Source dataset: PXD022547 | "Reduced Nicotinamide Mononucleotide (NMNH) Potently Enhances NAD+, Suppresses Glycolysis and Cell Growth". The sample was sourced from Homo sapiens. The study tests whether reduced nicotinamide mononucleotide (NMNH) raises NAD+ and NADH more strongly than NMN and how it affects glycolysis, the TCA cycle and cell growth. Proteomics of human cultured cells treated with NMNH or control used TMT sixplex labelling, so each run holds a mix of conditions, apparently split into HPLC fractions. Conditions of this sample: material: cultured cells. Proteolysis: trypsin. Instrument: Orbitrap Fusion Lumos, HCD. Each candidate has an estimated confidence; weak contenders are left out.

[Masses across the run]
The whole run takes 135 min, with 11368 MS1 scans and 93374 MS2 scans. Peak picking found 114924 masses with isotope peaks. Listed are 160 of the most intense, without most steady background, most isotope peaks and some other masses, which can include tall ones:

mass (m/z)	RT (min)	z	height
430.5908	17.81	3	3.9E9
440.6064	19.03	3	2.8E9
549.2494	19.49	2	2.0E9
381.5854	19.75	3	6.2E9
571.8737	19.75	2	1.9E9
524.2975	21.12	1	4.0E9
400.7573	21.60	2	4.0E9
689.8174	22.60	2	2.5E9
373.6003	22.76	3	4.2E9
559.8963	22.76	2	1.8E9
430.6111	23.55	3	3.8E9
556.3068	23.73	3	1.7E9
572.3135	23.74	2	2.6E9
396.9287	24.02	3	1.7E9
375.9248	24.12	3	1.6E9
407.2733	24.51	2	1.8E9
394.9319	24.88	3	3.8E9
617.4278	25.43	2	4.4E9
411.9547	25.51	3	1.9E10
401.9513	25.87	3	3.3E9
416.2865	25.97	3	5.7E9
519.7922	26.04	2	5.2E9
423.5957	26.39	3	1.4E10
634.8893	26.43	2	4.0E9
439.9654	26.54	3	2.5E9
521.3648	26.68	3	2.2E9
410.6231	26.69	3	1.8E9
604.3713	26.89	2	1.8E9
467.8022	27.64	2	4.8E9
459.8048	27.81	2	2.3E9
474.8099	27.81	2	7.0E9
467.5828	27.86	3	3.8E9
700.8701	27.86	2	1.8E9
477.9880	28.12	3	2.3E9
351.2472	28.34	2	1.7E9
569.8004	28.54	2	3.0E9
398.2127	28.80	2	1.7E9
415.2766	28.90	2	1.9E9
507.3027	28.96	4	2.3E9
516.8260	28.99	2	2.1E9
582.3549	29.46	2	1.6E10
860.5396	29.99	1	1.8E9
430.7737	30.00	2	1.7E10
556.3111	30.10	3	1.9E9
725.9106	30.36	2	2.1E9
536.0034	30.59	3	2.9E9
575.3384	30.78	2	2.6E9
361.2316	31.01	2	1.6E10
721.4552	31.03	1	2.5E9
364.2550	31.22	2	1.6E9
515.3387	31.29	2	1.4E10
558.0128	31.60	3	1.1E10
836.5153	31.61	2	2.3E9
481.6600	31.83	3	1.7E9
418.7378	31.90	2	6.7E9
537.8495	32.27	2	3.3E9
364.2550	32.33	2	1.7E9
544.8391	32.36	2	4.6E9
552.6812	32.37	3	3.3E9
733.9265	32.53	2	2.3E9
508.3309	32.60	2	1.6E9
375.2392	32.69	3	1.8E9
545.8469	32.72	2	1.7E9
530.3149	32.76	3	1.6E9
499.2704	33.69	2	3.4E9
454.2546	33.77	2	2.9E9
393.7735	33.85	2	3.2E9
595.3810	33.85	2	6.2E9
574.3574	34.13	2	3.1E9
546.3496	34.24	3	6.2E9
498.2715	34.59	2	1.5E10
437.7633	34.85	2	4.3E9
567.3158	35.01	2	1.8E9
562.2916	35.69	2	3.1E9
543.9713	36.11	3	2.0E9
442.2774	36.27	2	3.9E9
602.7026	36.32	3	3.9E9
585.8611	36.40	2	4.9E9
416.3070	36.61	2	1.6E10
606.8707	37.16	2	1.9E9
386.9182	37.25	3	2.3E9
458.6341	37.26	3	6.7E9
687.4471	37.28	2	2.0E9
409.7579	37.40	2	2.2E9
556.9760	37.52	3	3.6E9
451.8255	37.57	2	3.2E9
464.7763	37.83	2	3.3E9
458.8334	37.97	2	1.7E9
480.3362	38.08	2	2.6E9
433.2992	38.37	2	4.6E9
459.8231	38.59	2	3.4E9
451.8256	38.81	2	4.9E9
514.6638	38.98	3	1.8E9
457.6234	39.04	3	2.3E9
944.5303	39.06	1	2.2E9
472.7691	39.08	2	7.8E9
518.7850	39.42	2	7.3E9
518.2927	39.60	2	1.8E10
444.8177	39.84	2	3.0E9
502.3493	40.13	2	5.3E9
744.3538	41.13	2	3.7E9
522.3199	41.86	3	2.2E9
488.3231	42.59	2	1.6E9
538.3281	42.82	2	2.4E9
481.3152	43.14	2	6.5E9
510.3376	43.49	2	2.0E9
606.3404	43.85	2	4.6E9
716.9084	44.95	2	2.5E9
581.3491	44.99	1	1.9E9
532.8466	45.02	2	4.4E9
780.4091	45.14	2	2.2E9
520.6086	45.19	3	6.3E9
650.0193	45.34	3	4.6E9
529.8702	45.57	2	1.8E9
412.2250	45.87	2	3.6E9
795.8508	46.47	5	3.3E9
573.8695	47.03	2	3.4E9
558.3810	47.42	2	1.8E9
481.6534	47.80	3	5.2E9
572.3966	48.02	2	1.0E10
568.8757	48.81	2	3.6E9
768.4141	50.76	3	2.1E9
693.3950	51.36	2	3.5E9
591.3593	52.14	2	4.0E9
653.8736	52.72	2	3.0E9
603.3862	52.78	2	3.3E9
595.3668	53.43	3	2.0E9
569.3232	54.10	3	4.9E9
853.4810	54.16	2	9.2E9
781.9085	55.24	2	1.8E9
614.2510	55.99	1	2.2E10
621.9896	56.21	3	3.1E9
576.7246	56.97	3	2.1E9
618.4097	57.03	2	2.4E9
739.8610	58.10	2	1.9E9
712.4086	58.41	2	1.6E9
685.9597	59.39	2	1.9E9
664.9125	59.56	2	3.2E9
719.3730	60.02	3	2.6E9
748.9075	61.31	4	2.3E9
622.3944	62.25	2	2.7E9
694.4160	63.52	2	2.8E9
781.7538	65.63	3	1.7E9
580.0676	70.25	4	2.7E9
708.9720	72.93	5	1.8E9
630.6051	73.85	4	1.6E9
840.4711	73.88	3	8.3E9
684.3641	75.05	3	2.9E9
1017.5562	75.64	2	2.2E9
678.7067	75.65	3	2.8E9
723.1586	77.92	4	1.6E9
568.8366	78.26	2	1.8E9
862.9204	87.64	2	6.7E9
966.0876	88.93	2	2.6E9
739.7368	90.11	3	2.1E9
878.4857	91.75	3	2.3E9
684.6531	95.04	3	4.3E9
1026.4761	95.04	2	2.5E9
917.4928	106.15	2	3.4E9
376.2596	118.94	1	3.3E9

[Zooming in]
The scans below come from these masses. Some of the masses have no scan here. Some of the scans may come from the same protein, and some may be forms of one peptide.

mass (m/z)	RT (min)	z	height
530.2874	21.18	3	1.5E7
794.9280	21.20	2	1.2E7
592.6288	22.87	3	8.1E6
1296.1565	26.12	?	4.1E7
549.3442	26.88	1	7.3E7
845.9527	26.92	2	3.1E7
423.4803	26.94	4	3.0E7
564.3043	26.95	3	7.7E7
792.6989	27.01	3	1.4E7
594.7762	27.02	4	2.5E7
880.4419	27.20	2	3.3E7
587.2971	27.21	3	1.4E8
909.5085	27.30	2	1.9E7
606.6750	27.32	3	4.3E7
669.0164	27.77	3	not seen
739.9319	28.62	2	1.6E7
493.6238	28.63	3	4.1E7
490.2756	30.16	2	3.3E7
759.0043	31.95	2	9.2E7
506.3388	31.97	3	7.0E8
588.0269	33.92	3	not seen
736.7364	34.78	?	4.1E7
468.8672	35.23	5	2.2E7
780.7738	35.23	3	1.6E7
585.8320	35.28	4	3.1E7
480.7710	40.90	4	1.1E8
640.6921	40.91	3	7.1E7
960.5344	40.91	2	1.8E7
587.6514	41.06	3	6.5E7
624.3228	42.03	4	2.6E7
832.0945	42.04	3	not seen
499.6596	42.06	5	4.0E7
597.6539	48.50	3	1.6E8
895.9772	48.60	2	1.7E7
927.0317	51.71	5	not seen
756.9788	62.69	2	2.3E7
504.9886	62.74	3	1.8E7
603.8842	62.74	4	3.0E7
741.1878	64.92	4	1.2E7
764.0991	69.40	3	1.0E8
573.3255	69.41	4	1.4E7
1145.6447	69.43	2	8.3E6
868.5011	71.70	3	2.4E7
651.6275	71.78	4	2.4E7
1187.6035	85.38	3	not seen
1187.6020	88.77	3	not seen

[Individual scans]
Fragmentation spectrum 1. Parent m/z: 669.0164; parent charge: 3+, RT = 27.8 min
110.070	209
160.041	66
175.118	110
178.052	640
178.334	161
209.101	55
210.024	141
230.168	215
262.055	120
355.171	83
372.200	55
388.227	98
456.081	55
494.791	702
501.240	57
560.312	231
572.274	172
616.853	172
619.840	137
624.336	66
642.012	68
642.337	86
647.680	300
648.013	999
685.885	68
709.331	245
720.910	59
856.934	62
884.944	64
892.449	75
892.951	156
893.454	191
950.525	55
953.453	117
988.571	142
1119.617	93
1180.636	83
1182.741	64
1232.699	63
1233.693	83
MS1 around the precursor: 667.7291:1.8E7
Peptide matches:
#1 [TMT6plex]-K[TMT6plex]TANDMIHAENM[Oxidation]R (90%)
Labelled peaks: 175.118 y(1), 988.571 b(5), 494.791 b(5)²⁺, 1119.617 b(6), 560.312 b(6)²⁺, 1232.699 b(7), 616.853 b(7)²⁺, 501.240 y(4)-CH4SO, 572.274 y(5)-CH4SO, 709.331 y(6)-CH4SO, 953.453 y(8)-CH4SO, 647.680 precursor-CH4SO³⁺, 110.070 immonium H, 230.168 whole tag, 1233.693 b(7) iso1

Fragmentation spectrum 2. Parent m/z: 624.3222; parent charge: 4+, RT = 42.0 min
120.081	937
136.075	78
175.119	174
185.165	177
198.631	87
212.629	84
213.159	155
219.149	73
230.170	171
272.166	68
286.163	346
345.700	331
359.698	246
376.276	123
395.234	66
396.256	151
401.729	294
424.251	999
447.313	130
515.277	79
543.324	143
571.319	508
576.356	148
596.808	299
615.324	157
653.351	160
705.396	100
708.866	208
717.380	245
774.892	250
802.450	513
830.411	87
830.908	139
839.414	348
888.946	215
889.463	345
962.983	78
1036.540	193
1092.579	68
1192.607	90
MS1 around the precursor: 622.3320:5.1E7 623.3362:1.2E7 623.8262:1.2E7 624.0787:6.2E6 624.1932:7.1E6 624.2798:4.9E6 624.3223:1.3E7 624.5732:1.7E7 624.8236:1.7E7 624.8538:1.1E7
Peptide matches:
#1 [TMT6plex]-GHFFVEDQIYC[Carbamidomethyl]EK[TMT6plex]HAR (99%)
Labelled peaks: 175.119 y(1), 515.277 y(6)²⁺, 1192.607 y(7), 596.808 y(7)²⁺, 653.351 y(8)²⁺, 717.380 y(9)²⁺, 774.892 y(10)²⁺, 839.414 y(11)²⁺, 888.946 y(12)²⁺, 424.251 b(2), 212.629 b(2)²⁺, 571.319 b(3), 286.163 b(3)²⁺, 359.698 b(4)²⁺, 708.866 y(9)-NH3²⁺, 830.411 y(11)-H2O²⁺, 830.908 y(11)-NH3²⁺, 396.256 a(2), 543.324 a(3), 120.081 immonium F, 136.075 immonium Y, 230.170 whole tag

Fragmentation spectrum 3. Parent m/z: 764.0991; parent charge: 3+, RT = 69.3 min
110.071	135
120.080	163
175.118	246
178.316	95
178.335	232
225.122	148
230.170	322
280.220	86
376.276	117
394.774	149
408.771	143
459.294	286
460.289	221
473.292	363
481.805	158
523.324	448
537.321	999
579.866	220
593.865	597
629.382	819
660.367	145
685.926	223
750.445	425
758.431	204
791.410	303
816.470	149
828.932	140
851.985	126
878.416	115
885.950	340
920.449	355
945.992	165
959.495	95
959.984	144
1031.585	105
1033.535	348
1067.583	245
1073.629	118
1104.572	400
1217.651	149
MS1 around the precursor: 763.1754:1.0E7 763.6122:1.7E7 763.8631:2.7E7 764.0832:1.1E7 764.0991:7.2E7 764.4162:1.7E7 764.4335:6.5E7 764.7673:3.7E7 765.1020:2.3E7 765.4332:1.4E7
Peptide matches:
#1 [TMT6plex]-K[TMT6plex]TQEQLALEMAELTAR (99%)
Labelled peaks: 175.118 y(1), 460.289 y(4), 660.367 y(6), 791.410 y(7), 920.449 y(8), 1033.535 y(9), 1104.572 y(10), 1217.651 y(11), 408.771 b(3)²⁺, 473.292 b(4)²⁺, 1073.629 b(5), 537.321 b(5)²⁺, 593.865 b(6)²⁺, 629.382 b(7)²⁺, 685.926 b(8)²⁺, 750.445 b(9)²⁺, 758.431 precursor-NH3³⁺, 230.170 whole tag

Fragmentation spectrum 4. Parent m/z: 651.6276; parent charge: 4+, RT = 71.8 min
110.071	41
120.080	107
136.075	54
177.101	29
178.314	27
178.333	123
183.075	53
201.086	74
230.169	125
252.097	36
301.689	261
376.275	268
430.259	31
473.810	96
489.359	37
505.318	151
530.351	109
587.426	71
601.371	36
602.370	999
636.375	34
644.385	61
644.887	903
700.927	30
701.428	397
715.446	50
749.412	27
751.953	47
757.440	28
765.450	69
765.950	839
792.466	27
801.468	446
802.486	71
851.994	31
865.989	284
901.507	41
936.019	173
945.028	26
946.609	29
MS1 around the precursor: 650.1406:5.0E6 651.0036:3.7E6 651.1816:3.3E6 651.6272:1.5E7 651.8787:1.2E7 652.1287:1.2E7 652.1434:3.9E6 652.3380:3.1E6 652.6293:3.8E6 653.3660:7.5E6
Peptide matches:
#1 [TMT6plex]-K[TMT6plex]PYVLNDLEAEASLPEK[TMT6plex] (99%)
Labelled peaks: 376.275 y(1), 505.318 y(2), 602.370 y(3), 301.689 y(3)²⁺, 802.486 y(5), 587.426 b(1), 946.609 b(4), 473.810 b(4)²⁺, 530.351 b(5)²⁺, 644.887 b(7)²⁺, 701.428 b(8)²⁺, 765.950 b(9)²⁺, 801.468 b(10)²⁺, 865.989 b(11)²⁺, 901.507 b(12)²⁺, 945.028 b(13)²⁺, 636.375 b(7)-NH3²⁺, 757.440 b(9)-NH3²⁺, 792.466 b(10)-H2O²⁺, 936.019 b(13)-H2O²⁺, 183.075 internal EA-H2O, 201.086 internal EA, 136.075 immonium Y, 230.169 whole tag

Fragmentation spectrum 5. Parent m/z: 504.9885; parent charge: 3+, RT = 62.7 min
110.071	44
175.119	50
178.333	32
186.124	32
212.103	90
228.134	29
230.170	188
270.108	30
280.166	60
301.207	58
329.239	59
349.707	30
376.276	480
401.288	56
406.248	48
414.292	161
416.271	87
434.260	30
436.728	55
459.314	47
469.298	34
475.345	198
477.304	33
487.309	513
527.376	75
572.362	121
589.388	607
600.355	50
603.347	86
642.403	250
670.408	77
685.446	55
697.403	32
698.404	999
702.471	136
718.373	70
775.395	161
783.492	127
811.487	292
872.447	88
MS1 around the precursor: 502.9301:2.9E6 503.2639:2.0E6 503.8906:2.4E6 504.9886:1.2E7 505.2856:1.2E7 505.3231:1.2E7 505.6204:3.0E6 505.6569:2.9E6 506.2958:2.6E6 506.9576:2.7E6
Peptide matches:
#1 [TMT6plex]-VSAPNLLNVK[TMT6plex] (99%)
Labelled peaks: 376.276 y(1), 475.345 y(2), 589.388 y(3), 702.471 y(4), 329.239 b(1), 416.271 b(2), 487.309 b(3), 698.404 b(5), 811.487 b(6), 572.362 y(3)-NH3, 685.446 y(4)-NH3, 469.298 b(3)-H2O, 459.314 a(3), 670.408 a(5), 783.492 a(6), 212.103 internal PN, 228.134 internal NL, 230.170 whole tag

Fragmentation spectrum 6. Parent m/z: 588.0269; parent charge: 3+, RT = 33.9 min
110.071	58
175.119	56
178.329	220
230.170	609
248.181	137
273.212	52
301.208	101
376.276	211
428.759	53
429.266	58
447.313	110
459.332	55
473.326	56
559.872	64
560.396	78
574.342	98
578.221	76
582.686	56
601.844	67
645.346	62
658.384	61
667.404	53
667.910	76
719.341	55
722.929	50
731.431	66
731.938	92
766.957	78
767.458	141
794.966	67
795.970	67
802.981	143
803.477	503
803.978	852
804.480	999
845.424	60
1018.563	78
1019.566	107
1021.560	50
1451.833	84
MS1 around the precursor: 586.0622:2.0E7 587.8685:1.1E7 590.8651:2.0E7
Peptide matches:
#1 [TMT6plex]-AQSEAEK[TMT6plex]LAK[TMT6plex] (99%)
Labelled peaks: 376.276 y(1), 447.313 y(2), 560.396 y(3), 459.332 y(4)²⁺, 667.404 y(8)²⁺, 731.431 y(9)²⁺, 301.208 b(1), 429.266 b(2), 645.346 b(4), 845.424 b(6), 601.844 b(7)²⁺, 658.384 b(8)²⁺, 722.929 y(9)-NH3²⁺, 273.212 a(1), 230.170 whole tag, 667.910 y(8)²⁺ iso1, 731.938 y(9)²⁺ iso1

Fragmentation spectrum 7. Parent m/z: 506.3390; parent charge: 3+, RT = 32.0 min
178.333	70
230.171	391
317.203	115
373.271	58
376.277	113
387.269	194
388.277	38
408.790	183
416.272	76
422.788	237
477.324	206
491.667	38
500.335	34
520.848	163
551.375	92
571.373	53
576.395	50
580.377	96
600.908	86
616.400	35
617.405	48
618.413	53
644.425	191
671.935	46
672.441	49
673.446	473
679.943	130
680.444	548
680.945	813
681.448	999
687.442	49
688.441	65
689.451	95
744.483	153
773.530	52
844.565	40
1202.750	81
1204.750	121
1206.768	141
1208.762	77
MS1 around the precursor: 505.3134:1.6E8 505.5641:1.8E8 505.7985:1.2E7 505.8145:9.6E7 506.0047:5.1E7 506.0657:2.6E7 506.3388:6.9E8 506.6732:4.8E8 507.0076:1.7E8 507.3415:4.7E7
Peptide matches:
#1 [TMT6plex]-SVK[TMT6plex]APVTK[TMT6plex] (99%)
Labelled peaks: 376.277 y(1), 477.324 y(2), 576.395 y(3), 673.446 y(4), 744.483 y(5), 551.375 y(6)²⁺, 600.908 y(7)²⁺, 317.203 b(1), 416.272 b(2), 773.530 b(3), 387.269 b(3)²⁺, 844.565 b(4), 422.788 b(4)²⁺, 520.848 b(6)²⁺, 571.373 b(7)²⁺, 388.277 a(2), 500.335 precursor-H2O³⁺, 230.171 whole tag

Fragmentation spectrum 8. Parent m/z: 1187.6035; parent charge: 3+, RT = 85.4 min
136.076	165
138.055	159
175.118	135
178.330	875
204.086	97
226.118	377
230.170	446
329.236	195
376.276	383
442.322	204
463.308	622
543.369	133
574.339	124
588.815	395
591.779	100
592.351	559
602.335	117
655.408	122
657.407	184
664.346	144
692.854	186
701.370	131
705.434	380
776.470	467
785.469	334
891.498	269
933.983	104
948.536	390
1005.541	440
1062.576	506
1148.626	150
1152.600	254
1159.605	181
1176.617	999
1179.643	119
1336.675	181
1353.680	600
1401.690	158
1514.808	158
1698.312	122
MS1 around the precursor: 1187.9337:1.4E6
Peptide matches:
#1 [TMT6plex]-VITNQYNNPAGLYSSENISNFNN[Deamidated]ALESK[TMT6plex] (98%)
Labelled peaks: 376.276 y(1), 463.308 y(2), 592.351 y(3), 705.434 y(4), 776.470 y(5), 891.498 y(6), 1005.541 y(7), 1152.600 y(8), 1353.680 y(10), 329.236 b(1), 442.322 b(2), 543.369 b(3), 657.407 b(4), 785.469 b(5), 948.536 b(6), 1062.576 b(7), 1176.617 b(8), 1514.808 b(12), 574.339 y(3)-H2O, 1159.605 b(8)-NH3, 1148.626 a(8), 226.118 internal PAG, 136.076 immonium Y, 230.170 whole tag

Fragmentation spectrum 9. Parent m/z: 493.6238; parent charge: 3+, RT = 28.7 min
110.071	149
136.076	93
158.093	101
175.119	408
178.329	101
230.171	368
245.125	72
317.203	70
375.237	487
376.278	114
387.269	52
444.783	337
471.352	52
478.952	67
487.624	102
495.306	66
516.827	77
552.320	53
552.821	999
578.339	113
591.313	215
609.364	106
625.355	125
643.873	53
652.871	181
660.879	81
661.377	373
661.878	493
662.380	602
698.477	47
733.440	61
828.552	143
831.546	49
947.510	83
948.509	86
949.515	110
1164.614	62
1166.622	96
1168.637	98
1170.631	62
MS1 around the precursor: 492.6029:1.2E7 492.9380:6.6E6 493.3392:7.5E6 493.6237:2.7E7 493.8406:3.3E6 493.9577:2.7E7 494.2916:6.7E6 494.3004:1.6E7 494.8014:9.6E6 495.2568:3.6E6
Peptide matches:
#1 [TMT6plex]-SVK[TMT6plex]DTDLSR (99%)
Labelled peaks: 175.119 y(1), 375.237 y(3), 591.313 y(5), 317.203 b(1), 387.269 b(3)²⁺, 444.783 b(4)²⁺, 495.306 b(5)²⁺, 552.821 b(6)²⁺, 609.364 b(7)²⁺, 158.093 y(1)-NH3, 245.125 y(2)-NH3, 643.873 b(8)-H2O²⁺, 487.624 precursor-H2O³⁺, 230.171 whole tag

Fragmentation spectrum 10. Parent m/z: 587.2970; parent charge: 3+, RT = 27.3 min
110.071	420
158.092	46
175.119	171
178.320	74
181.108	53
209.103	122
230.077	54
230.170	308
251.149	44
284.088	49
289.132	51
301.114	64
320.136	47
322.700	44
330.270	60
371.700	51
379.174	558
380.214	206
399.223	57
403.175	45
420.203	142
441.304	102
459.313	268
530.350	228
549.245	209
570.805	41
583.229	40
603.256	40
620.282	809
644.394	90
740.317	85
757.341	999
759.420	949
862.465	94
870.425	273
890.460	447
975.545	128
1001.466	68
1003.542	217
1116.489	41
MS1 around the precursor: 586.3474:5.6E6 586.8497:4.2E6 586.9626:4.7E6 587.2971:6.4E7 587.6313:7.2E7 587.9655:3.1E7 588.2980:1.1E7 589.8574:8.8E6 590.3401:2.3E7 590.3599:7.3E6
Peptide matches:
#1 [TMT6plex]-KTANDMIHAENMR (80%)
#2 K[TMT6plex]TANDMIHAENMR (20%)
Labelled peaks (best match): 175.119 y(1), 420.203 y(3), 549.245 y(4), 620.282 y(5), 757.341 y(6), 379.174 y(6)²⁺, 870.425 y(7), 1001.466 y(8), 1116.489 y(9), 459.313 b(2), 530.350 b(3), 644.394 b(4), 322.700 b(4)²⁺, 759.420 b(5), 380.214 b(5)²⁺, 890.460 b(6), 1003.542 b(7), 570.805 b(8)²⁺, 158.092 y(1)-NH3, 289.132 y(2)-NH3, 403.175 y(3)-NH3, 603.256 y(5)-NH3, 740.317 y(6)-NH3, 441.304 b(2)-H2O, 371.700 b(5)-NH3²⁺, 330.270 a(1), 862.465 a(6), 975.545 a(7), 181.108 internal HA-CO, 209.103 internal HA, 230.077 internal ND, 251.149 internal IH, 301.114 internal AND, 110.071 immonium H, 230.170 whole tag

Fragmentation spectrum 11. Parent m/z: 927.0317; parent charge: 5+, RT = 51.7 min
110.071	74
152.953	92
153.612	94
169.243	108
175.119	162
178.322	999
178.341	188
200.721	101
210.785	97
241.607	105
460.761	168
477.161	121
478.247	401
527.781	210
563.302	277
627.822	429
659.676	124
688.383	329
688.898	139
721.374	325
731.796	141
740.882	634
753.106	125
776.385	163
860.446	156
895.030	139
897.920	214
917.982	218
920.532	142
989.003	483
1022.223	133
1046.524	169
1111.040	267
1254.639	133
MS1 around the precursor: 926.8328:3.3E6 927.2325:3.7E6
Peptide matches:
#1 [TMT6plex]-TAMSTPHVAEPAENEQDEQDEN[Deamidated]GAEASADLRADAMAK[TMT6plex]DR as its M+1 isotope (90%)
Labelled peaks: 175.119 y(1), 920.532 y(6), 460.761 y(6)²⁺, 688.383 y(10)²⁺, 860.446 y(14)²⁺, 989.003 y(17)²⁺, 659.676 y(17)³⁺, 1046.524 y(18)²⁺, 1111.040 y(19)²⁺, 721.374 b(5), 478.247 b(7)²⁺, 527.781 b(8)²⁺, 563.302 b(9)²⁺, 1254.639 b(10), 627.822 b(10)²⁺, 776.385 b(13)²⁺, 897.920 b(15)²⁺, 110.071 immonium H

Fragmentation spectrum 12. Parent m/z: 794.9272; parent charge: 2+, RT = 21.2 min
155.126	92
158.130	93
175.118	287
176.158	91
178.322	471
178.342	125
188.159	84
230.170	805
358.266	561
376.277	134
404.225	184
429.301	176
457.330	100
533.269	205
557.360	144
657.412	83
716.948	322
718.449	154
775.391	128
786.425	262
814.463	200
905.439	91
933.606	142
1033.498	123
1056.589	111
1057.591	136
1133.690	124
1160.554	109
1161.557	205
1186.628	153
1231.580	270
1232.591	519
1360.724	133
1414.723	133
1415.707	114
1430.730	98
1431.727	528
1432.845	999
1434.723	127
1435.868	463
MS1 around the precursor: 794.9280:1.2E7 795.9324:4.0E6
Peptide matches:
#1 K[TMT6plex]AQQELEEQTR (90%)
Labelled peaks: 175.118 y(1), 404.225 y(3), 533.269 y(4), 775.391 y(6), 1160.554 y(9), 1231.580 y(10), 429.301 b(2), 557.360 b(3), 814.463 b(5), 1056.589 b(7), 1414.723 b(10), 786.425 precursor-NH3²⁺, 230.170 whole tag, 1057.591 b(7) iso1

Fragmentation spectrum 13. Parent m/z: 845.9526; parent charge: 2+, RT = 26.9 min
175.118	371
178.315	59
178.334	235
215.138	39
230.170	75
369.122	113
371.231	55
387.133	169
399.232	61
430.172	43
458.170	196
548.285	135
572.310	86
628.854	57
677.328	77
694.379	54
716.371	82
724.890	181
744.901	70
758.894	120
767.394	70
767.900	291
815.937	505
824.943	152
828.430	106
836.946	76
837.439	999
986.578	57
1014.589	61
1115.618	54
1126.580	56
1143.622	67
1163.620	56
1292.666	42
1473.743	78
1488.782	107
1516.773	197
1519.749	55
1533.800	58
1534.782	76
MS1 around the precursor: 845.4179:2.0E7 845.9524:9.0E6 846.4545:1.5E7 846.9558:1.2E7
Peptide matches:
#1 IEREK[TMT6plex]EELMER (99%)
Labelled peaks: 175.118 y(1), 548.285 y(4), 677.328 y(5), 1163.620 y(7), 1292.666 y(8), 724.890 y(9)²⁺, 399.232 b(3), 1014.589 b(6), 1143.622 b(7), 572.310 b(7)²⁺, 628.854 b(8)²⁺, 694.379 b(9)²⁺, 1516.773 b(10), 758.894 b(10)²⁺, 716.371 y(9)-NH3²⁺, 1126.580 b(7)-NH3, 215.138 a(2), 986.578 a(6), 1115.618 a(7), 1488.782 a(10), 836.946 precursor-H2O²⁺, 837.439 precursor-NH3²⁺, 230.170 whole tag

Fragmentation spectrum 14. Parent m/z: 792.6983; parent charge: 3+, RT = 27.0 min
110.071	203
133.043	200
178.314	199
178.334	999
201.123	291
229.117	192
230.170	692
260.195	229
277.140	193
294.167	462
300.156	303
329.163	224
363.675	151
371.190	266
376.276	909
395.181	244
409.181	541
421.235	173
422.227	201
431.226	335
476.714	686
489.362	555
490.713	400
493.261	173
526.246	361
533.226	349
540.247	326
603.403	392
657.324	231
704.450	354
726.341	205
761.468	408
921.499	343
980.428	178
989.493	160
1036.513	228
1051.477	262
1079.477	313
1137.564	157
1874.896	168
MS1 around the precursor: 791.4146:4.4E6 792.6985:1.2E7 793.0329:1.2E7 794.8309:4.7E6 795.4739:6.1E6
Peptide matches:
#1 HRHPEC[Carbamidomethyl]YVC[Carbamidomethyl]TDC[Carbamidomethyl]GTNLK[TMT6plex] (99%)
Labelled peaks: 376.276 y(1), 489.362 y(2), 603.403 y(3), 704.450 y(4), 761.468 y(5), 921.499 y(6), 1036.513 y(7), 1137.564 y(8), 294.167 b(2), 431.226 b(3), 657.324 b(5), 329.163 b(5)²⁺, 409.181 b(6)²⁺, 980.428 b(7), 490.713 b(7)²⁺, 1079.477 b(8), 540.247 b(8)²⁺, 277.140 b(2)-NH3, 110.071 immonium H, 133.043 immonium C(cam), 230.170 whole tag

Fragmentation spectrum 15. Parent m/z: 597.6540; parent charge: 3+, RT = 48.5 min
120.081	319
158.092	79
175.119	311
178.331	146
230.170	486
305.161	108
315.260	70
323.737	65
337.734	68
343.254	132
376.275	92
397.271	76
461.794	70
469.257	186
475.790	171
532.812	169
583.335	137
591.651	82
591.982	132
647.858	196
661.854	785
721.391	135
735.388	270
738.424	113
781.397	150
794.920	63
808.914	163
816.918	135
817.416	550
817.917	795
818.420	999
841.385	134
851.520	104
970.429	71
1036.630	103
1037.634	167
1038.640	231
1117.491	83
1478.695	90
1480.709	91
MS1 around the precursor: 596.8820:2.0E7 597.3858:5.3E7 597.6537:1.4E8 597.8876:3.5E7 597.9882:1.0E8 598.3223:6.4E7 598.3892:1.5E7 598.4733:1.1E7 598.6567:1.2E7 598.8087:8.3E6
Peptide matches:
#1 [TMT6plex]-SK[TMT6plex]FENEEFFR (99%)
Labelled peaks: 175.119 y(1), 469.257 y(3), 841.385 y(6), 970.429 y(7), 1117.491 y(8), 337.734 b(2)²⁺, 475.790 b(4)²⁺, 532.812 b(5)²⁺, 661.854 b(7)²⁺, 735.388 b(8)²⁺, 158.092 y(1)-NH3, 305.161 y(2)-NH3, 591.651 precursor-H2O³⁺, 591.982 precursor-NH3³⁺, 120.081 immonium F, 230.170 whole tag

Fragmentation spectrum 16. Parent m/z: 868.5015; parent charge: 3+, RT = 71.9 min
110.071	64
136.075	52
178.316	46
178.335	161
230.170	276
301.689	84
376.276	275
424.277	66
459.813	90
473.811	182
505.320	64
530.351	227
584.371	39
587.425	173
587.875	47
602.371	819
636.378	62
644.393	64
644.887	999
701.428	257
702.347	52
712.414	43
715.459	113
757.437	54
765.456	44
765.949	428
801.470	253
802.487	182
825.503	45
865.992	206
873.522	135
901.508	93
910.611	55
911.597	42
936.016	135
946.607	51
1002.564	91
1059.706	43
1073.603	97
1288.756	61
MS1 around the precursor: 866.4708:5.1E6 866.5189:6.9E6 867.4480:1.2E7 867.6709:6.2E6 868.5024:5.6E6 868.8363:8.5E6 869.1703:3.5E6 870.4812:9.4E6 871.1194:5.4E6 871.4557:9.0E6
Same neutral mass as scan 4, at another charge and at about the same time. Shared peaks include that scan's b(10)²⁺, b(11)²⁺, b(12)²⁺, y(1), y(2), y(3), y(3)²⁺ and y(5).
Peptide matches:
#1 [TMT6plex]-K[TMT6plex]PYVLNDLEAEASLPEK[TMT6plex] (99%)
Labelled peaks: 376.276 y(1), 505.320 y(2), 602.371 y(3), 301.689 y(3)²⁺, 715.459 y(4), 802.487 y(5), 873.522 y(6), 1002.564 y(7), 1073.603 y(8), 587.425 b(1), 424.277 b(3)²⁺, 946.607 b(4), 473.811 b(4)²⁺, 1059.706 b(5), 530.351 b(5)²⁺, 1288.756 b(7), 644.887 b(7)²⁺, 701.428 b(8)²⁺, 765.949 b(9)²⁺, 801.470 b(10)²⁺, 865.992 b(11)²⁺, 901.508 b(12)²⁺, 636.378 b(7)-NH3²⁺, 757.437 b(9)-NH3²⁺, 936.016 b(13)-H2O²⁺, 702.347 internal PYVLND, 136.075 immonium Y, 230.170 whole tag

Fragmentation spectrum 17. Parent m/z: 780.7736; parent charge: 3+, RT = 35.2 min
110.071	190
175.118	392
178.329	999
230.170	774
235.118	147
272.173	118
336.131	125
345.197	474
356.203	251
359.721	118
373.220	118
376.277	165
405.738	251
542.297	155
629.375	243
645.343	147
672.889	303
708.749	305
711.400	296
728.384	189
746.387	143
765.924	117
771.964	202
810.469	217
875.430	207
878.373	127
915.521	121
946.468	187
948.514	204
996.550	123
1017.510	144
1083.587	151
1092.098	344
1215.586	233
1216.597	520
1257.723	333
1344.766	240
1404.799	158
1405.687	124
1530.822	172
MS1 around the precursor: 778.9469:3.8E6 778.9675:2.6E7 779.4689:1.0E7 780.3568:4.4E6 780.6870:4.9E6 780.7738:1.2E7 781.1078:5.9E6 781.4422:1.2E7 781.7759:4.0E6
Peptide matches:
#1 SEHK[TMT6plex]VWSPLVTEEGK[TMT6plex]R (90%)
Labelled peaks: 175.118 y(1), 359.721 y(4)²⁺, 948.514 y(6), 1257.723 y(9), 629.375 y(9)²⁺, 1344.766 y(10), 672.889 y(10)²⁺, 1530.822 y(11), 765.924 y(11)²⁺, 708.749 y(14)³⁺, 711.400 b(4), 356.203 b(4)²⁺, 810.469 b(5), 405.738 b(5)²⁺, 996.550 b(6), 1083.587 b(7), 542.297 b(7)²⁺, 336.131 b(3)-H2O, 110.071 immonium H, 230.170 whole tag

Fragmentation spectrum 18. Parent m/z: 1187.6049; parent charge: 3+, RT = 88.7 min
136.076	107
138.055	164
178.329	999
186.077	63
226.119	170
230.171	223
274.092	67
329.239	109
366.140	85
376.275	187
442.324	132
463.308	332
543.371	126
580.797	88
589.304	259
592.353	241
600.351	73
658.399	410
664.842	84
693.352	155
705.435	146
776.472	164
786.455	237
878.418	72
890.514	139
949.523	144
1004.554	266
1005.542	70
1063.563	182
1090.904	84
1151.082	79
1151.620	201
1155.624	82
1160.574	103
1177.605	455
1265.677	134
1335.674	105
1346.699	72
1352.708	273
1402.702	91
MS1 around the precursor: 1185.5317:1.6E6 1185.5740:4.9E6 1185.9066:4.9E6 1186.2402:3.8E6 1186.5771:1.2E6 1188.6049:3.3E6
Same precursor as scan 8, but 3 min later. A modification may sit on another residue here, which would move the fragments between the two sites. Recurring here: scan 8's b(1), b(2), b(3), y(1), y(2), y(3), y(4) and y(5).
Peptide matches:
#1 [TMT6plex]-VITN[Deamidated]QYNNPAGLYSSENISNFNNALESK[TMT6plex] (98%)
Labelled peaks: 376.275 y(1), 463.308 y(2), 592.353 y(3), 705.435 y(4), 776.472 y(5), 890.514 y(6), 1004.554 y(7), 1151.620 y(8), 1265.677 y(9), 1352.708 y(10), 329.239 b(1), 442.324 b(2), 543.371 b(3), 658.399 b(4), 786.455 b(5), 949.523 b(6), 1063.563 b(7), 1177.605 b(8), 1402.702 b(11), 1335.674 y(10)-NH3, 1160.574 b(8)-NH3, 226.119 internal PAG, 136.076 immonium Y, 230.171 whole tag

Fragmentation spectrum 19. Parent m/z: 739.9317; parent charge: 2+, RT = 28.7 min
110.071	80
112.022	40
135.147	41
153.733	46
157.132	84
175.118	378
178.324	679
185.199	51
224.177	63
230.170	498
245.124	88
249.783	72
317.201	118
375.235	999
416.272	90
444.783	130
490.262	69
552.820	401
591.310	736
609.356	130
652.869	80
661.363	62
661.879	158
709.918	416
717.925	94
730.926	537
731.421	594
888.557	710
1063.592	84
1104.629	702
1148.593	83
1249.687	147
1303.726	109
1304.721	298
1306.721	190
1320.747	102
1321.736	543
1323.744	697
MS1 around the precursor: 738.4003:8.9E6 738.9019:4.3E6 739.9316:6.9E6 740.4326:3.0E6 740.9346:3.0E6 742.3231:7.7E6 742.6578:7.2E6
Same neutral mass as scan 9, in a different charge state and at about the same time. The peaks in common include that scan's b(1), b(4)²⁺, b(6)²⁺, b(7)²⁺, y(1), y(3) and y(5).
Peptide matches:
#1 [TMT6plex]-SVK[TMT6plex]DTDLSR (99%)
Labelled peaks: 175.118 y(1), 375.235 y(3), 490.262 y(4), 591.310 y(5), 1063.592 y(7), 317.201 b(1), 416.272 b(2), 888.557 b(4), 444.783 b(4)²⁺, 1104.629 b(6), 552.820 b(6)²⁺, 609.356 b(7)²⁺, 652.869 b(8)²⁺, 245.124 y(2)-NH3, 730.926 precursor-H2O²⁺, 731.421 precursor-NH3²⁺, 230.170 whole tag

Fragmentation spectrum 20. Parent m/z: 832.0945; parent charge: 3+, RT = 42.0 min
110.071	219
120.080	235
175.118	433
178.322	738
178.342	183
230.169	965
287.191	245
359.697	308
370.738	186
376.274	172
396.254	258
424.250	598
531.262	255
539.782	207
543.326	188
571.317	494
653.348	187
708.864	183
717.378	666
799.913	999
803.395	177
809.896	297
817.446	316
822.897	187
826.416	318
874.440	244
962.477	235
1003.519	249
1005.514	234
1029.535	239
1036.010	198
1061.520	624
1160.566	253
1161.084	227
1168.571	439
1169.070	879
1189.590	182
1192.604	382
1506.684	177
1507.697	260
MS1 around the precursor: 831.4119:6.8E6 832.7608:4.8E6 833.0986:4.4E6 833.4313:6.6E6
Same neutral mass as scan 2, in a different charge state and at about the same time. Recurring here: scan 2's b(2), b(3), b(4)²⁺, y(1), y(7), y(8)²⁺ and y(9)²⁺.
Peptide matches:
#1 [TMT6plex]-GHFFVEDQIYC[Carbamidomethyl]EK[TMT6plex]HAR (99%)
Labelled peaks: 175.118 y(1), 370.738 y(4)²⁺, 1029.535 y(6), 1192.604 y(7), 653.348 y(8)²⁺, 717.378 y(9)²⁺, 962.477 y(13)²⁺, 1036.010 y(14)²⁺, 287.191 b(1), 424.250 b(2), 571.317 b(3), 359.697 b(4)²⁺, 817.446 b(5), 1061.520 b(7), 531.262 b(7)²⁺, 1189.590 b(8), 1160.566 b(15)²⁺, 708.864 y(9)-NH3²⁺, 396.254 a(2), 543.326 a(3), 826.416 precursor-NH3³⁺, 110.071 immonium H, 120.080 immonium F, 230.169 whole tag

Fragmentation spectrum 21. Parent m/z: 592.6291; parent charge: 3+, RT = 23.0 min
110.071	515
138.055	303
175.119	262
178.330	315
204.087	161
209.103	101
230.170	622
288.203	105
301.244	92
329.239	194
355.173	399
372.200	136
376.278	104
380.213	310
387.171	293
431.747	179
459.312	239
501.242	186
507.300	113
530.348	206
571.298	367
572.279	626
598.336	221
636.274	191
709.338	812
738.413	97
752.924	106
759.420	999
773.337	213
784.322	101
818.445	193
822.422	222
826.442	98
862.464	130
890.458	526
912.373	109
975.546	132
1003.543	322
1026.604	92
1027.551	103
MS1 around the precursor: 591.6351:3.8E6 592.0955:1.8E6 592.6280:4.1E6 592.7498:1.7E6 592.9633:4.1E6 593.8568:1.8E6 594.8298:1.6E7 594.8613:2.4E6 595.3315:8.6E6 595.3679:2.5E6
Against scan 1, this peptide measures about 229.16 Da lighter. Recurring here: that scan's y(1). Moved by the same mass, divided by the ion's charge: that scan's b(5) to 759.420, b(5)²⁺ to 380.213, b(6) to 890.458, b(7) to 1003.543.
Peptide matches:
#1 K[TMT6plex]TANDMIHAENM[Oxidation]R (90%)
Labelled peaks: 175.119 y(1), 636.274 y(5), 773.337 y(6), 387.171 y(6)²⁺, 459.312 b(2), 530.348 b(3), 759.420 b(5), 380.213 b(5)²⁺, 890.458 b(6), 1003.543 b(7), 372.200 y(3)-CH4SO, 501.242 y(4)-CH4SO, 572.279 y(5)-CH4SO, 709.338 y(6)-CH4SO, 355.173 y(6)-CH4SO²⁺, 822.422 y(7)-CH4SO, 862.464 a(6), 975.546 a(7), 571.298 precursor-CH4SO³⁺, 110.071 immonium H, 230.170 whole tag

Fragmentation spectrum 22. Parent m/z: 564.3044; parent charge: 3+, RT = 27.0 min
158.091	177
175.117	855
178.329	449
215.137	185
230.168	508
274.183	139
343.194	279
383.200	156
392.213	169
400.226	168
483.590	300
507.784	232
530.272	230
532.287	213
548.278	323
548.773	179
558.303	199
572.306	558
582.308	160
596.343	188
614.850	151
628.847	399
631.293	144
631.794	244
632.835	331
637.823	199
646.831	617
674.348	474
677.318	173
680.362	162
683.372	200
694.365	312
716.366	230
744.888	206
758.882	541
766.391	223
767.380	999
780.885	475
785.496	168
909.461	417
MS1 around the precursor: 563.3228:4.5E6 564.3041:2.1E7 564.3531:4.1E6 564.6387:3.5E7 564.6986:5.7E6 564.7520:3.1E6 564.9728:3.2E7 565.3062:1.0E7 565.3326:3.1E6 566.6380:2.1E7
The same neutral mass as scan 13, in a different charge state and at about the same time. The peaks in common include scan 13's b(7)²⁺, b(8)²⁺, b(9)²⁺, b(10)²⁺, y(1), y(4) and y(5).
Peptide matches:
#1 IEREK[TMT6plex]EELMER (99%)
Labelled peaks: 175.117 y(1), 548.278 y(4), 677.318 y(5), 582.308 y(7)²⁺, 646.831 y(8)²⁺, 483.590 y(9)³⁺, 507.784 b(6)²⁺, 572.306 b(7)²⁺, 628.847 b(8)²⁺, 694.365 b(9)²⁺, 758.882 b(10)²⁺, 158.091 y(1)-NH3, 530.272 y(4)-H2O, 637.823 y(8)-H2O²⁺, 716.366 y(9)-NH3²⁺, 780.885 y(10)-NH3²⁺, 215.137 a(2), 230.168 whole tag

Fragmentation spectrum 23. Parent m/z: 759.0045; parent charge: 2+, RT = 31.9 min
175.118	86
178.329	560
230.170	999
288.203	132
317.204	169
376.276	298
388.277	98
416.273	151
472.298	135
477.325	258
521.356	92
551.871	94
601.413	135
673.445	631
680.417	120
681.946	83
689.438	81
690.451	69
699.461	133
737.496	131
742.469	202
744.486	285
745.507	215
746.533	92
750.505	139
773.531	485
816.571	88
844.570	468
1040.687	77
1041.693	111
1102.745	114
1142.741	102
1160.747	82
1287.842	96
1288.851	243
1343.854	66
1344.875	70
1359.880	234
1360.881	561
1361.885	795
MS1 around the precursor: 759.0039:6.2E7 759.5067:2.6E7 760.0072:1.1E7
Same neutral mass as scan 7, at another charge and at about the same time. Recurring here: that scan's b(1), b(2), b(3), b(4), y(1), y(2), y(4) and y(5).
Peptide matches:
#1 [TMT6plex]-SVK[TMT6plex]APVTK[TMT6plex] (99%)
Labelled peaks: 376.276 y(1), 477.325 y(2), 673.445 y(4), 744.486 y(5), 317.204 b(1), 416.273 b(2), 773.531 b(3), 844.570 b(4), 1040.687 b(6), 388.277 a(2), 816.571 a(4), 750.505 precursor-NH3²⁺, 230.170 whole tag

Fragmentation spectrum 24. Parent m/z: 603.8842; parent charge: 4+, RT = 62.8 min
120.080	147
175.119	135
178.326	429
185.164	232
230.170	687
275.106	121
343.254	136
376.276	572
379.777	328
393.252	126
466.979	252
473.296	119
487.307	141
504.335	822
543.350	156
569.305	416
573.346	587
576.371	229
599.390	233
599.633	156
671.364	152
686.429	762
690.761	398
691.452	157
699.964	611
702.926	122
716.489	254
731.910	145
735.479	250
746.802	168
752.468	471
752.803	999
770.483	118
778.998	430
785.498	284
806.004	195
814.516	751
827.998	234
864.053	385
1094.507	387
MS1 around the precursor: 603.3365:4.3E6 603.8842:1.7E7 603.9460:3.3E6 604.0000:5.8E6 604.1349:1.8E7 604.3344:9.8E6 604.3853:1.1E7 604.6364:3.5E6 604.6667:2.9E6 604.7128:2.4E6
Peptide matches:
#1 [TMT6plex]-LTEIVASAPK[TMT6plex]GELLK[TMT6plex]R (99%)
Labelled peaks: 175.119 y(1), 379.777 y(4)²⁺, 699.964 y(8)²⁺, 466.979 y(8)³⁺, 735.479 y(9)²⁺, 778.998 y(10)²⁺, 814.516 y(11)²⁺, 543.350 y(11)³⁺, 864.053 y(12)²⁺, 576.371 y(12)³⁺, 690.761 y(15)³⁺, 343.254 b(1), 573.346 b(3), 686.429 b(4), 785.498 b(5), 827.998 b(12)²⁺, 746.802 b(15)³⁺, 691.452 y(8)-NH3²⁺, 770.483 y(10)-NH3²⁺, 806.004 y(11)-NH3²⁺, 599.633 precursor-NH3⁴⁺, 230.170 whole tag

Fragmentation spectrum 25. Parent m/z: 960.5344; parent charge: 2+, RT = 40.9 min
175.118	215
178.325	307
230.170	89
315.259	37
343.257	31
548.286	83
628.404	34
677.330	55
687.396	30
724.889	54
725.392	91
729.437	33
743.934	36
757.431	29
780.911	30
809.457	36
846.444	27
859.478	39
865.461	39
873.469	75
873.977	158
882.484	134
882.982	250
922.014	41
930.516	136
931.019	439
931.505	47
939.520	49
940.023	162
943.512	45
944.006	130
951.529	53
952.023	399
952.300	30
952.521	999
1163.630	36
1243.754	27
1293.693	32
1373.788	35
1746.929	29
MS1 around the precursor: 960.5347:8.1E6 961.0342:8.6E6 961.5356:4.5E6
Compared with scan 22, this peptide measures about 229.16 Da heavier. Recurring here: that scan's y(1), y(4) and y(5). Moved by the same mass, divided by the ion's charge: that scan's b(10)²⁺ to 873.469.
Peptide matches:
#1 [TMT6plex]-IEREK[TMT6plex]EELMER (99%)
Labelled peaks: 175.118 y(1), 548.286 y(4), 677.330 y(5), 1163.630 y(7), 724.889 y(9)²⁺, 343.257 b(1), 628.404 b(3), 757.431 b(4), 1243.754 b(6), 873.469 b(10)²⁺, 780.911 y(10)-NH3²⁺, 315.259 a(1), 951.529 precursor-H2O²⁺, 952.023 precursor-NH3²⁺, 729.437 internal K[TMT6plex]EEL, 230.170 whole tag, 725.392 y(9)²⁺ iso1

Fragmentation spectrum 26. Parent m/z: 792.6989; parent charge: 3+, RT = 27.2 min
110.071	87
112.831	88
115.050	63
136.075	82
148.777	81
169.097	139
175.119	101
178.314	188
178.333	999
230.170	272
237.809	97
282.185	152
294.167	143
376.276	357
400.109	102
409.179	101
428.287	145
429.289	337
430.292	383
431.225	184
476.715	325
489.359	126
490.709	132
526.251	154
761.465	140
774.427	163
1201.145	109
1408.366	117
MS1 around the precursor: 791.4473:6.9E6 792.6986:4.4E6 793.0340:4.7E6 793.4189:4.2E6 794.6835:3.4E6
Same precursor as scan 14 and at about the same time. Shared peaks include scan 14's b(2), b(3), b(6)²⁺, b(7)²⁺, y(1), y(2) and y(5).
Peptide matches:
#1 HRHPEC[Carbamidomethyl]YVC[Carbamidomethyl]TDC[Carbamidomethyl]GTNLK[TMT6plex] (90%)
Labelled peaks: 376.276 y(1), 489.359 y(2), 761.465 y(5), 294.167 b(2), 431.225 b(3), 409.179 b(6)²⁺, 490.709 b(7)²⁺, 110.071 immonium H, 136.075 immonium Y, 230.170 whole tag

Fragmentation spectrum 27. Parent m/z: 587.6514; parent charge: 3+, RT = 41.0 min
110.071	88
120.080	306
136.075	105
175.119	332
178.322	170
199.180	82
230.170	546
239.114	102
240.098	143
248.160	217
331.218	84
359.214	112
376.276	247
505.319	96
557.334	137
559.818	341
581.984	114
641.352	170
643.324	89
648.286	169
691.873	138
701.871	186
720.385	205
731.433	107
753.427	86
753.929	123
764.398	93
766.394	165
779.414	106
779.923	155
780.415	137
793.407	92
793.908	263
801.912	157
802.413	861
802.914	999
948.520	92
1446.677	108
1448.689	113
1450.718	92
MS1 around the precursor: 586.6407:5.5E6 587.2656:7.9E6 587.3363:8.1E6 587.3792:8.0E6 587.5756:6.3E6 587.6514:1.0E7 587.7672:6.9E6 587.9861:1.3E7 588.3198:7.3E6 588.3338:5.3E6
Peptide matches:
#1 [TMT6plex]-EC[Carbamidomethyl]EIK[TMT6plex]YTGFR (99%)
Labelled peaks: 175.119 y(1), 643.324 y(5), 557.334 y(7)²⁺, 701.871 y(9)²⁺, 359.214 b(1), 648.286 b(3), 559.818 b(5)²⁺, 641.352 b(6)²⁺, 691.873 b(7)²⁺, 720.385 b(8)²⁺, 331.218 a(1), 581.984 precursor-NH3³⁺, 120.080 immonium F, 136.075 immonium Y, 230.170 whole tag

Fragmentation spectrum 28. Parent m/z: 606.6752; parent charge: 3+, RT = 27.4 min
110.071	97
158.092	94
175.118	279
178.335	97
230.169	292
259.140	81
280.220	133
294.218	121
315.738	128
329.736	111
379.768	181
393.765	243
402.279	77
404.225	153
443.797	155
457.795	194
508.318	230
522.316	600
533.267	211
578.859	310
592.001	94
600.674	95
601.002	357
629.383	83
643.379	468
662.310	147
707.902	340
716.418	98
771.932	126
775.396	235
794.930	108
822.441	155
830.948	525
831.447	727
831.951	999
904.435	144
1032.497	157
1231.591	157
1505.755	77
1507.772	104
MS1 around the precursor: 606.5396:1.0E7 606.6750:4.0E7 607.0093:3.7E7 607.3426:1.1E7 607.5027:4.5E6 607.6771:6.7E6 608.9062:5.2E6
Against scan 12, this peptide measures about 229.16 Da heavier. The peaks in common include scan 12's y(1), y(3), y(4), y(6) and y(10).
Peptide matches:
#1 [TMT6plex]-K[TMT6plex]AQQELEEQTR (99%)
Labelled peaks: 175.118 y(1), 404.225 y(3), 533.267 y(4), 662.310 y(5), 775.396 y(6), 904.435 y(7), 1032.497 y(8), 1231.591 y(10), 294.218 b(1)²⁺, 329.736 b(2)²⁺, 393.765 b(3)²⁺, 457.795 b(4)²⁺, 522.316 b(5)²⁺, 578.859 b(6)²⁺, 643.379 b(7)²⁺, 707.902 b(8)²⁺, 771.932 b(9)²⁺, 158.092 y(1)-NH3, 259.140 y(2)-NH3, 600.674 precursor-H2O³⁺, 601.002 precursor-NH3³⁺, 230.169 whole tag

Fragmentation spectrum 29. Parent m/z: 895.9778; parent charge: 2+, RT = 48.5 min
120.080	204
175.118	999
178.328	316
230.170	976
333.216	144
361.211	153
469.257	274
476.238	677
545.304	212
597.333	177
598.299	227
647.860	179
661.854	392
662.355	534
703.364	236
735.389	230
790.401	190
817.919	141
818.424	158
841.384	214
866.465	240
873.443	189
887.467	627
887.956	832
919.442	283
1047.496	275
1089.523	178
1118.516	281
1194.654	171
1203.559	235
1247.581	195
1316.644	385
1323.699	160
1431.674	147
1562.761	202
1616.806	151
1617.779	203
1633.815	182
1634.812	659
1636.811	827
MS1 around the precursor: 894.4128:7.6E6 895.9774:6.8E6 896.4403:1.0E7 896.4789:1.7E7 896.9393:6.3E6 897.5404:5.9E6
The same neutral mass as scan 15, at another charge and at about the same time. The peaks in common include that scan's b(7)²⁺, b(8)²⁺, y(1), y(3) and y(6).
Peptide matches:
#1 [TMT6plex]-SK[TMT6plex]FENEEFFR (99%)
Labelled peaks: 175.118 y(1), 469.257 y(3), 598.299 y(4), 841.384 y(6), 597.333 b(6)²⁺, 661.854 b(7)²⁺, 735.389 b(8)²⁺, 887.467 precursor-NH3²⁺, 120.080 immonium F, 230.170 whole tag, 662.355 b(7)²⁺ iso1
Probable second peptide in the scan: [TMT6plex]-MDLNSEQAEQLER, 2+, precursor 896.44. Ions: 476.238 b(2), 545.304 y(4), 703.364 b(4), 790.401 b(5), 873.443 y(7), 919.442 b(6), 1047.496 b(7), 1089.523 y(9), 1203.559 y(10), 1247.581 b(9), 1316.644 y(11), 1431.674 y(12)

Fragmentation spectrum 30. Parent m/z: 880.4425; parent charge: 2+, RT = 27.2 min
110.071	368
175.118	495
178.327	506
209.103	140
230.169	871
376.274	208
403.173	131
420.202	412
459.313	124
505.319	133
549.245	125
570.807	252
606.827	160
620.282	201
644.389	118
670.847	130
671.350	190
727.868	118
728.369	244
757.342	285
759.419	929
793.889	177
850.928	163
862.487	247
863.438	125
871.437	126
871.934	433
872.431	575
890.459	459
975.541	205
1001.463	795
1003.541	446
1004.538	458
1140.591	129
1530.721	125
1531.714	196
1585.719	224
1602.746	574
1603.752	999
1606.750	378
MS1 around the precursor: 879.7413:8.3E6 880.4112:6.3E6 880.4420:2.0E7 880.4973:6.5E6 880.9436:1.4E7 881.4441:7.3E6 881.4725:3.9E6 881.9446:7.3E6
Compared with scan 21, the neutral mass is about 16.00 Da lighter. The peaks in common include scan 21's b(2), b(5), b(6), b(7) and y(1). Moved by the same mass: scan 21's y(5) to 620.282, y(6) to 757.342.
Peptide matches:
#1 K[TMT6plex]TANDMIHAENMR (75%)
#2 [TMT6plex]-KTANDMIHAENMR (25%)
Labelled peaks (best match): 175.118 y(1), 420.202 y(3), 549.245 y(4), 620.282 y(5), 757.342 y(6), 1001.463 y(8), 459.313 b(2), 644.389 b(4), 759.419 b(5), 890.459 b(6), 1003.541 b(7), 1140.591 b(8), 570.807 b(8)²⁺, 670.847 b(10)²⁺, 727.868 b(11)²⁺, 403.173 y(3)-NH3, 871.437 precursor-H2O²⁺, 871.934 precursor-NH3²⁺, 209.103 internal HA, 110.071 immonium H, 230.169 whole tag, 671.350 b(10)²⁺ iso1, 872.431 precursor-NH3²⁺ iso1, 1004.538 b(7) iso1

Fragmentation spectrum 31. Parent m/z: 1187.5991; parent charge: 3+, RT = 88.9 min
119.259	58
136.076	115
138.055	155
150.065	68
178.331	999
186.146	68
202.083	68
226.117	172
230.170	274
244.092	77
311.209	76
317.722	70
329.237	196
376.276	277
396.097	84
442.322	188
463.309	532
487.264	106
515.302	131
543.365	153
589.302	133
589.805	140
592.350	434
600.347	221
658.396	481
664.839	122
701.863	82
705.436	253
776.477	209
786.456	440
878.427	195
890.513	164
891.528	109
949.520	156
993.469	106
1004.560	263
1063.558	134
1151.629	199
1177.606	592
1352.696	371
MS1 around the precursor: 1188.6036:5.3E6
The same precursor as scan 8, but 3 min later. A modification may sit on another residue here, which would move the fragments between the two sites. The peaks in common include scan 8's b(1), b(2), b(3), y(1), y(2), y(3), y(4) and y(5).
Peptide matches:
#1 [TMT6plex]-VITN[Deamidated]QYNNPAGLYSSENISNFNNALESK[TMT6plex] (98%)
Labelled peaks: 376.276 y(1), 463.309 y(2), 592.350 y(3), 705.436 y(4), 776.477 y(5), 890.513 y(6), 1004.560 y(7), 1151.629 y(8), 1352.696 y(10), 329.237 b(1), 442.322 b(2), 543.365 b(3), 658.396 b(4), 786.456 b(5), 949.520 b(6), 1063.558 b(7), 1177.606 b(8), 202.083 internal SN, 226.117 internal PAG, 244.092 internal N[Deamidated]Q, 589.302 internal PAGLYS, 136.076 immonium Y, 230.170 whole tag

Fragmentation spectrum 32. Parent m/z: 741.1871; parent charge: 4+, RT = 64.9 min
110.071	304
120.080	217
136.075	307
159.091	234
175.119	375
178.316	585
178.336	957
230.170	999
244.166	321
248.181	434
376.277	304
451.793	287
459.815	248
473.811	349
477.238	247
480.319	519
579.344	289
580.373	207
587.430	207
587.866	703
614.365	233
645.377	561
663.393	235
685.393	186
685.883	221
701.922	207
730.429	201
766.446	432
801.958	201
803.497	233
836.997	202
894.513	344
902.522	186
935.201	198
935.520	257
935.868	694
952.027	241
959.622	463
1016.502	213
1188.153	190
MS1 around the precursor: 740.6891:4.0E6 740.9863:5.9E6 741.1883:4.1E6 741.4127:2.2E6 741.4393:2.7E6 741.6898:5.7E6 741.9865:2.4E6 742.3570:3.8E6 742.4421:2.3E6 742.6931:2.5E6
Against scan 16, this peptide measures about 358.24 Da heavier. Recurring here: that scan's b(1), b(4)²⁺ and y(1).
Peptide matches:
#1 [TMT6plex]-K[TMT6plex]PYVLN[Deamidated]DLEAEASLPEK[TMT6plex]K[TMT6plex] (99%)
Labelled peaks: 376.277 y(1), 959.622 y(4), 480.319 y(4)²⁺, 580.373 y(6)²⁺, 836.997 y(11)²⁺, 894.513 y(12)²⁺, 952.027 y(13)²⁺, 1188.153 y(17)²⁺, 587.430 b(1), 473.811 b(4)²⁺, 587.866 b(6)²⁺, 645.377 b(7)²⁺, 701.922 b(8)²⁺, 766.446 b(9)²⁺, 801.958 b(10)²⁺, 136.075 immonium Y, 230.170 whole tag

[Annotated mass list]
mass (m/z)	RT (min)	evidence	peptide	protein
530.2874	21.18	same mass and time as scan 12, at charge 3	K[TMT6plex]AQQELEEQTR	MSN
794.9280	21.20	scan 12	K[TMT6plex]AQQELEEQTR	MSN
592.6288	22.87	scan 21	K[TMT6plex]TANDMIHAENM[Oxidation]R	MSN
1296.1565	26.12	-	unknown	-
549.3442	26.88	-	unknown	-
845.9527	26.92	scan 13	IEREK[TMT6plex]EELMER	MSN (or a close relative)
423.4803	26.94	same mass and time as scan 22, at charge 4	IEREK[TMT6plex]EELMER	MSN (or a close relative)
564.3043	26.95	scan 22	IEREK[TMT6plex]EELMER	MSN (or a close relative)
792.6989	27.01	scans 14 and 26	HRHPEC[Carbamidomethyl]YVC[Carbamidomethyl]TDC[Carbamidomethyl]GTNLK[TMT6plex]	PDLIM1
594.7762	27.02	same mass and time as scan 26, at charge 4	HRHPEC[Carbamidomethyl]YVC[Carbamidomethyl]TDC[Carbamidomethyl]GTNLK[TMT6plex]	PDLIM1
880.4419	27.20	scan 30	K[TMT6plex]TANDMIHAENMR (site uncertain)	MSN
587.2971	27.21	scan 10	[TMT6plex]-KTANDMIHAENMR (site uncertain)	MSN
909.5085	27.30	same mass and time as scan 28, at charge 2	[TMT6plex]-K[TMT6plex]AQQELEEQTR	MSN
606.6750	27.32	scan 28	[TMT6plex]-K[TMT6plex]AQQELEEQTR	MSN
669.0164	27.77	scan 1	[TMT6plex]-K[TMT6plex]TANDMIHAENM[Oxidation]R	MSN
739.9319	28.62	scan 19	[TMT6plex]-SVK[TMT6plex]DTDLSR	NEMF
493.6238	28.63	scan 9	[TMT6plex]-SVK[TMT6plex]DTDLSR	NEMF
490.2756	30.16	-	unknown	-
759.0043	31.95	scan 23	[TMT6plex]-SVK[TMT6plex]APVTK[TMT6plex]	PDLIM1
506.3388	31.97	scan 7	[TMT6plex]-SVK[TMT6plex]APVTK[TMT6plex]	PDLIM1
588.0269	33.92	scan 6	[TMT6plex]-AQSEAEK[TMT6plex]LAK[TMT6plex]	MSN
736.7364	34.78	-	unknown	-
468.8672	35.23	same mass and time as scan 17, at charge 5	SEHK[TMT6plex]VWSPLVTEEGK[TMT6plex]R	PDLIM1
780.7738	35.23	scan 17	SEHK[TMT6plex]VWSPLVTEEGK[TMT6plex]R	PDLIM1
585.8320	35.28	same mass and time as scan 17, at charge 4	SEHK[TMT6plex]VWSPLVTEEGK[TMT6plex]R	PDLIM1
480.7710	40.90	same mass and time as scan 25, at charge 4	[TMT6plex]-IEREK[TMT6plex]EELMER	MSN (or a close relative)
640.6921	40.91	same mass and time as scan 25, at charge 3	[TMT6plex]-IEREK[TMT6plex]EELMER	MSN (or a close relative)
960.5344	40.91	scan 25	[TMT6plex]-IEREK[TMT6plex]EELMER	MSN (or a close relative)
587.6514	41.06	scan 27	[TMT6plex]-EC[Carbamidomethyl]EIK[TMT6plex]YTGFR	CBFB
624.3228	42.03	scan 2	[TMT6plex]-GHFFVEDQIYC[Carbamidomethyl]EK[TMT6plex]HAR	PDLIM1
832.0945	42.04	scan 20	[TMT6plex]-GHFFVEDQIYC[Carbamidomethyl]EK[TMT6plex]HAR	PDLIM1
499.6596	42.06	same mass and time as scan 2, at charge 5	[TMT6plex]-GHFFVEDQIYC[Carbamidomethyl]EK[TMT6plex]HAR	PDLIM1
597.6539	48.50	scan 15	[TMT6plex]-SK[TMT6plex]FENEEFFR	CBFB
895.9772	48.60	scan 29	[TMT6plex]-SK[TMT6plex]FENEEFFR	CBFB
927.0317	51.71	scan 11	[TMT6plex]-TAMSTPHVAEPAENEQDEQDEN[Deamidated]GAEASADLRADAMAK[TMT6plex]DR as its M+1 isotope	MSN
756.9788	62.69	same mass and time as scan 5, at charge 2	[TMT6plex]-VSAPNLLNVK[TMT6plex]	NEMF
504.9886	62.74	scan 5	[TMT6plex]-VSAPNLLNVK[TMT6plex]	NEMF
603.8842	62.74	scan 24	[TMT6plex]-LTEIVASAPK[TMT6plex]GELLK[TMT6plex]R	NEMF
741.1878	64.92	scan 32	[TMT6plex]-K[TMT6plex]PYVLN[Deamidated]DLEAEASLPEK[TMT6plex]K[TMT6plex]	NOP16
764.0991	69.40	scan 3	[TMT6plex]-K[TMT6plex]TQEQLALEMAELTAR	MSN
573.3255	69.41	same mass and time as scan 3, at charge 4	[TMT6plex]-K[TMT6plex]TQEQLALEMAELTAR	MSN
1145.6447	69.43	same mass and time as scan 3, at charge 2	[TMT6plex]-K[TMT6plex]TQEQLALEMAELTAR	MSN
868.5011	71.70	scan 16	[TMT6plex]-K[TMT6plex]PYVLNDLEAEASLPEK[TMT6plex]	NOP16
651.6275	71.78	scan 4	[TMT6plex]-K[TMT6plex]PYVLNDLEAEASLPEK[TMT6plex]	NOP16
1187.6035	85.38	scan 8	[TMT6plex]-VITNQYNNPAGLYSSENISNFNN[Deamidated]ALESK[TMT6plex]	PDLIM1
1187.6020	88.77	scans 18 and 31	[TMT6plex]-VITN[Deamidated]QYNNPAGLYSSENISNFNNALESK[TMT6plex]	PDLIM1

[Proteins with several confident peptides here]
- Scans 1, 3, 6, 10, 11, 12, 13, 21, 22, 25, 28 and 30: 6 peptides of Moesin (MSN, P26038). These scans cover residues 340-350, 360-370, 382-391, 412-427, 465-503 and 538-550 of its 577 residues. 1 of the peptides could also come from a close relative.
- Scans 2, 7, 8, 14, 17, 18, 20, 23, 26 and 31: 5 peptides of PDZ and LIM domain protein 1 (PDLIM1, O00151). These scans cover residues 84-99, 139-166, 239-246, 278-294 and 297-312 of its 329 residues.
- Scans 4, 16 and 32: 2 peptides of Nucleolar protein 16 (NOP16, Q9Y3C1). These scans cover residues 90-107 of its 178 residues.
- Scans 5, 9, 19 and 24: 3 peptides of Ribosome quality control complex subunit NEMF (NEMF, O60524). These scans cover residues 170-185, 1049-1057 and 1065-1074 of its 1076 residues.
- Scans 15, 27 and 29: 2 peptides of Core-binding factor subunit beta (CBFB, Q13951). These scans cover residues 10-19 and 24-33 of its 182 residues.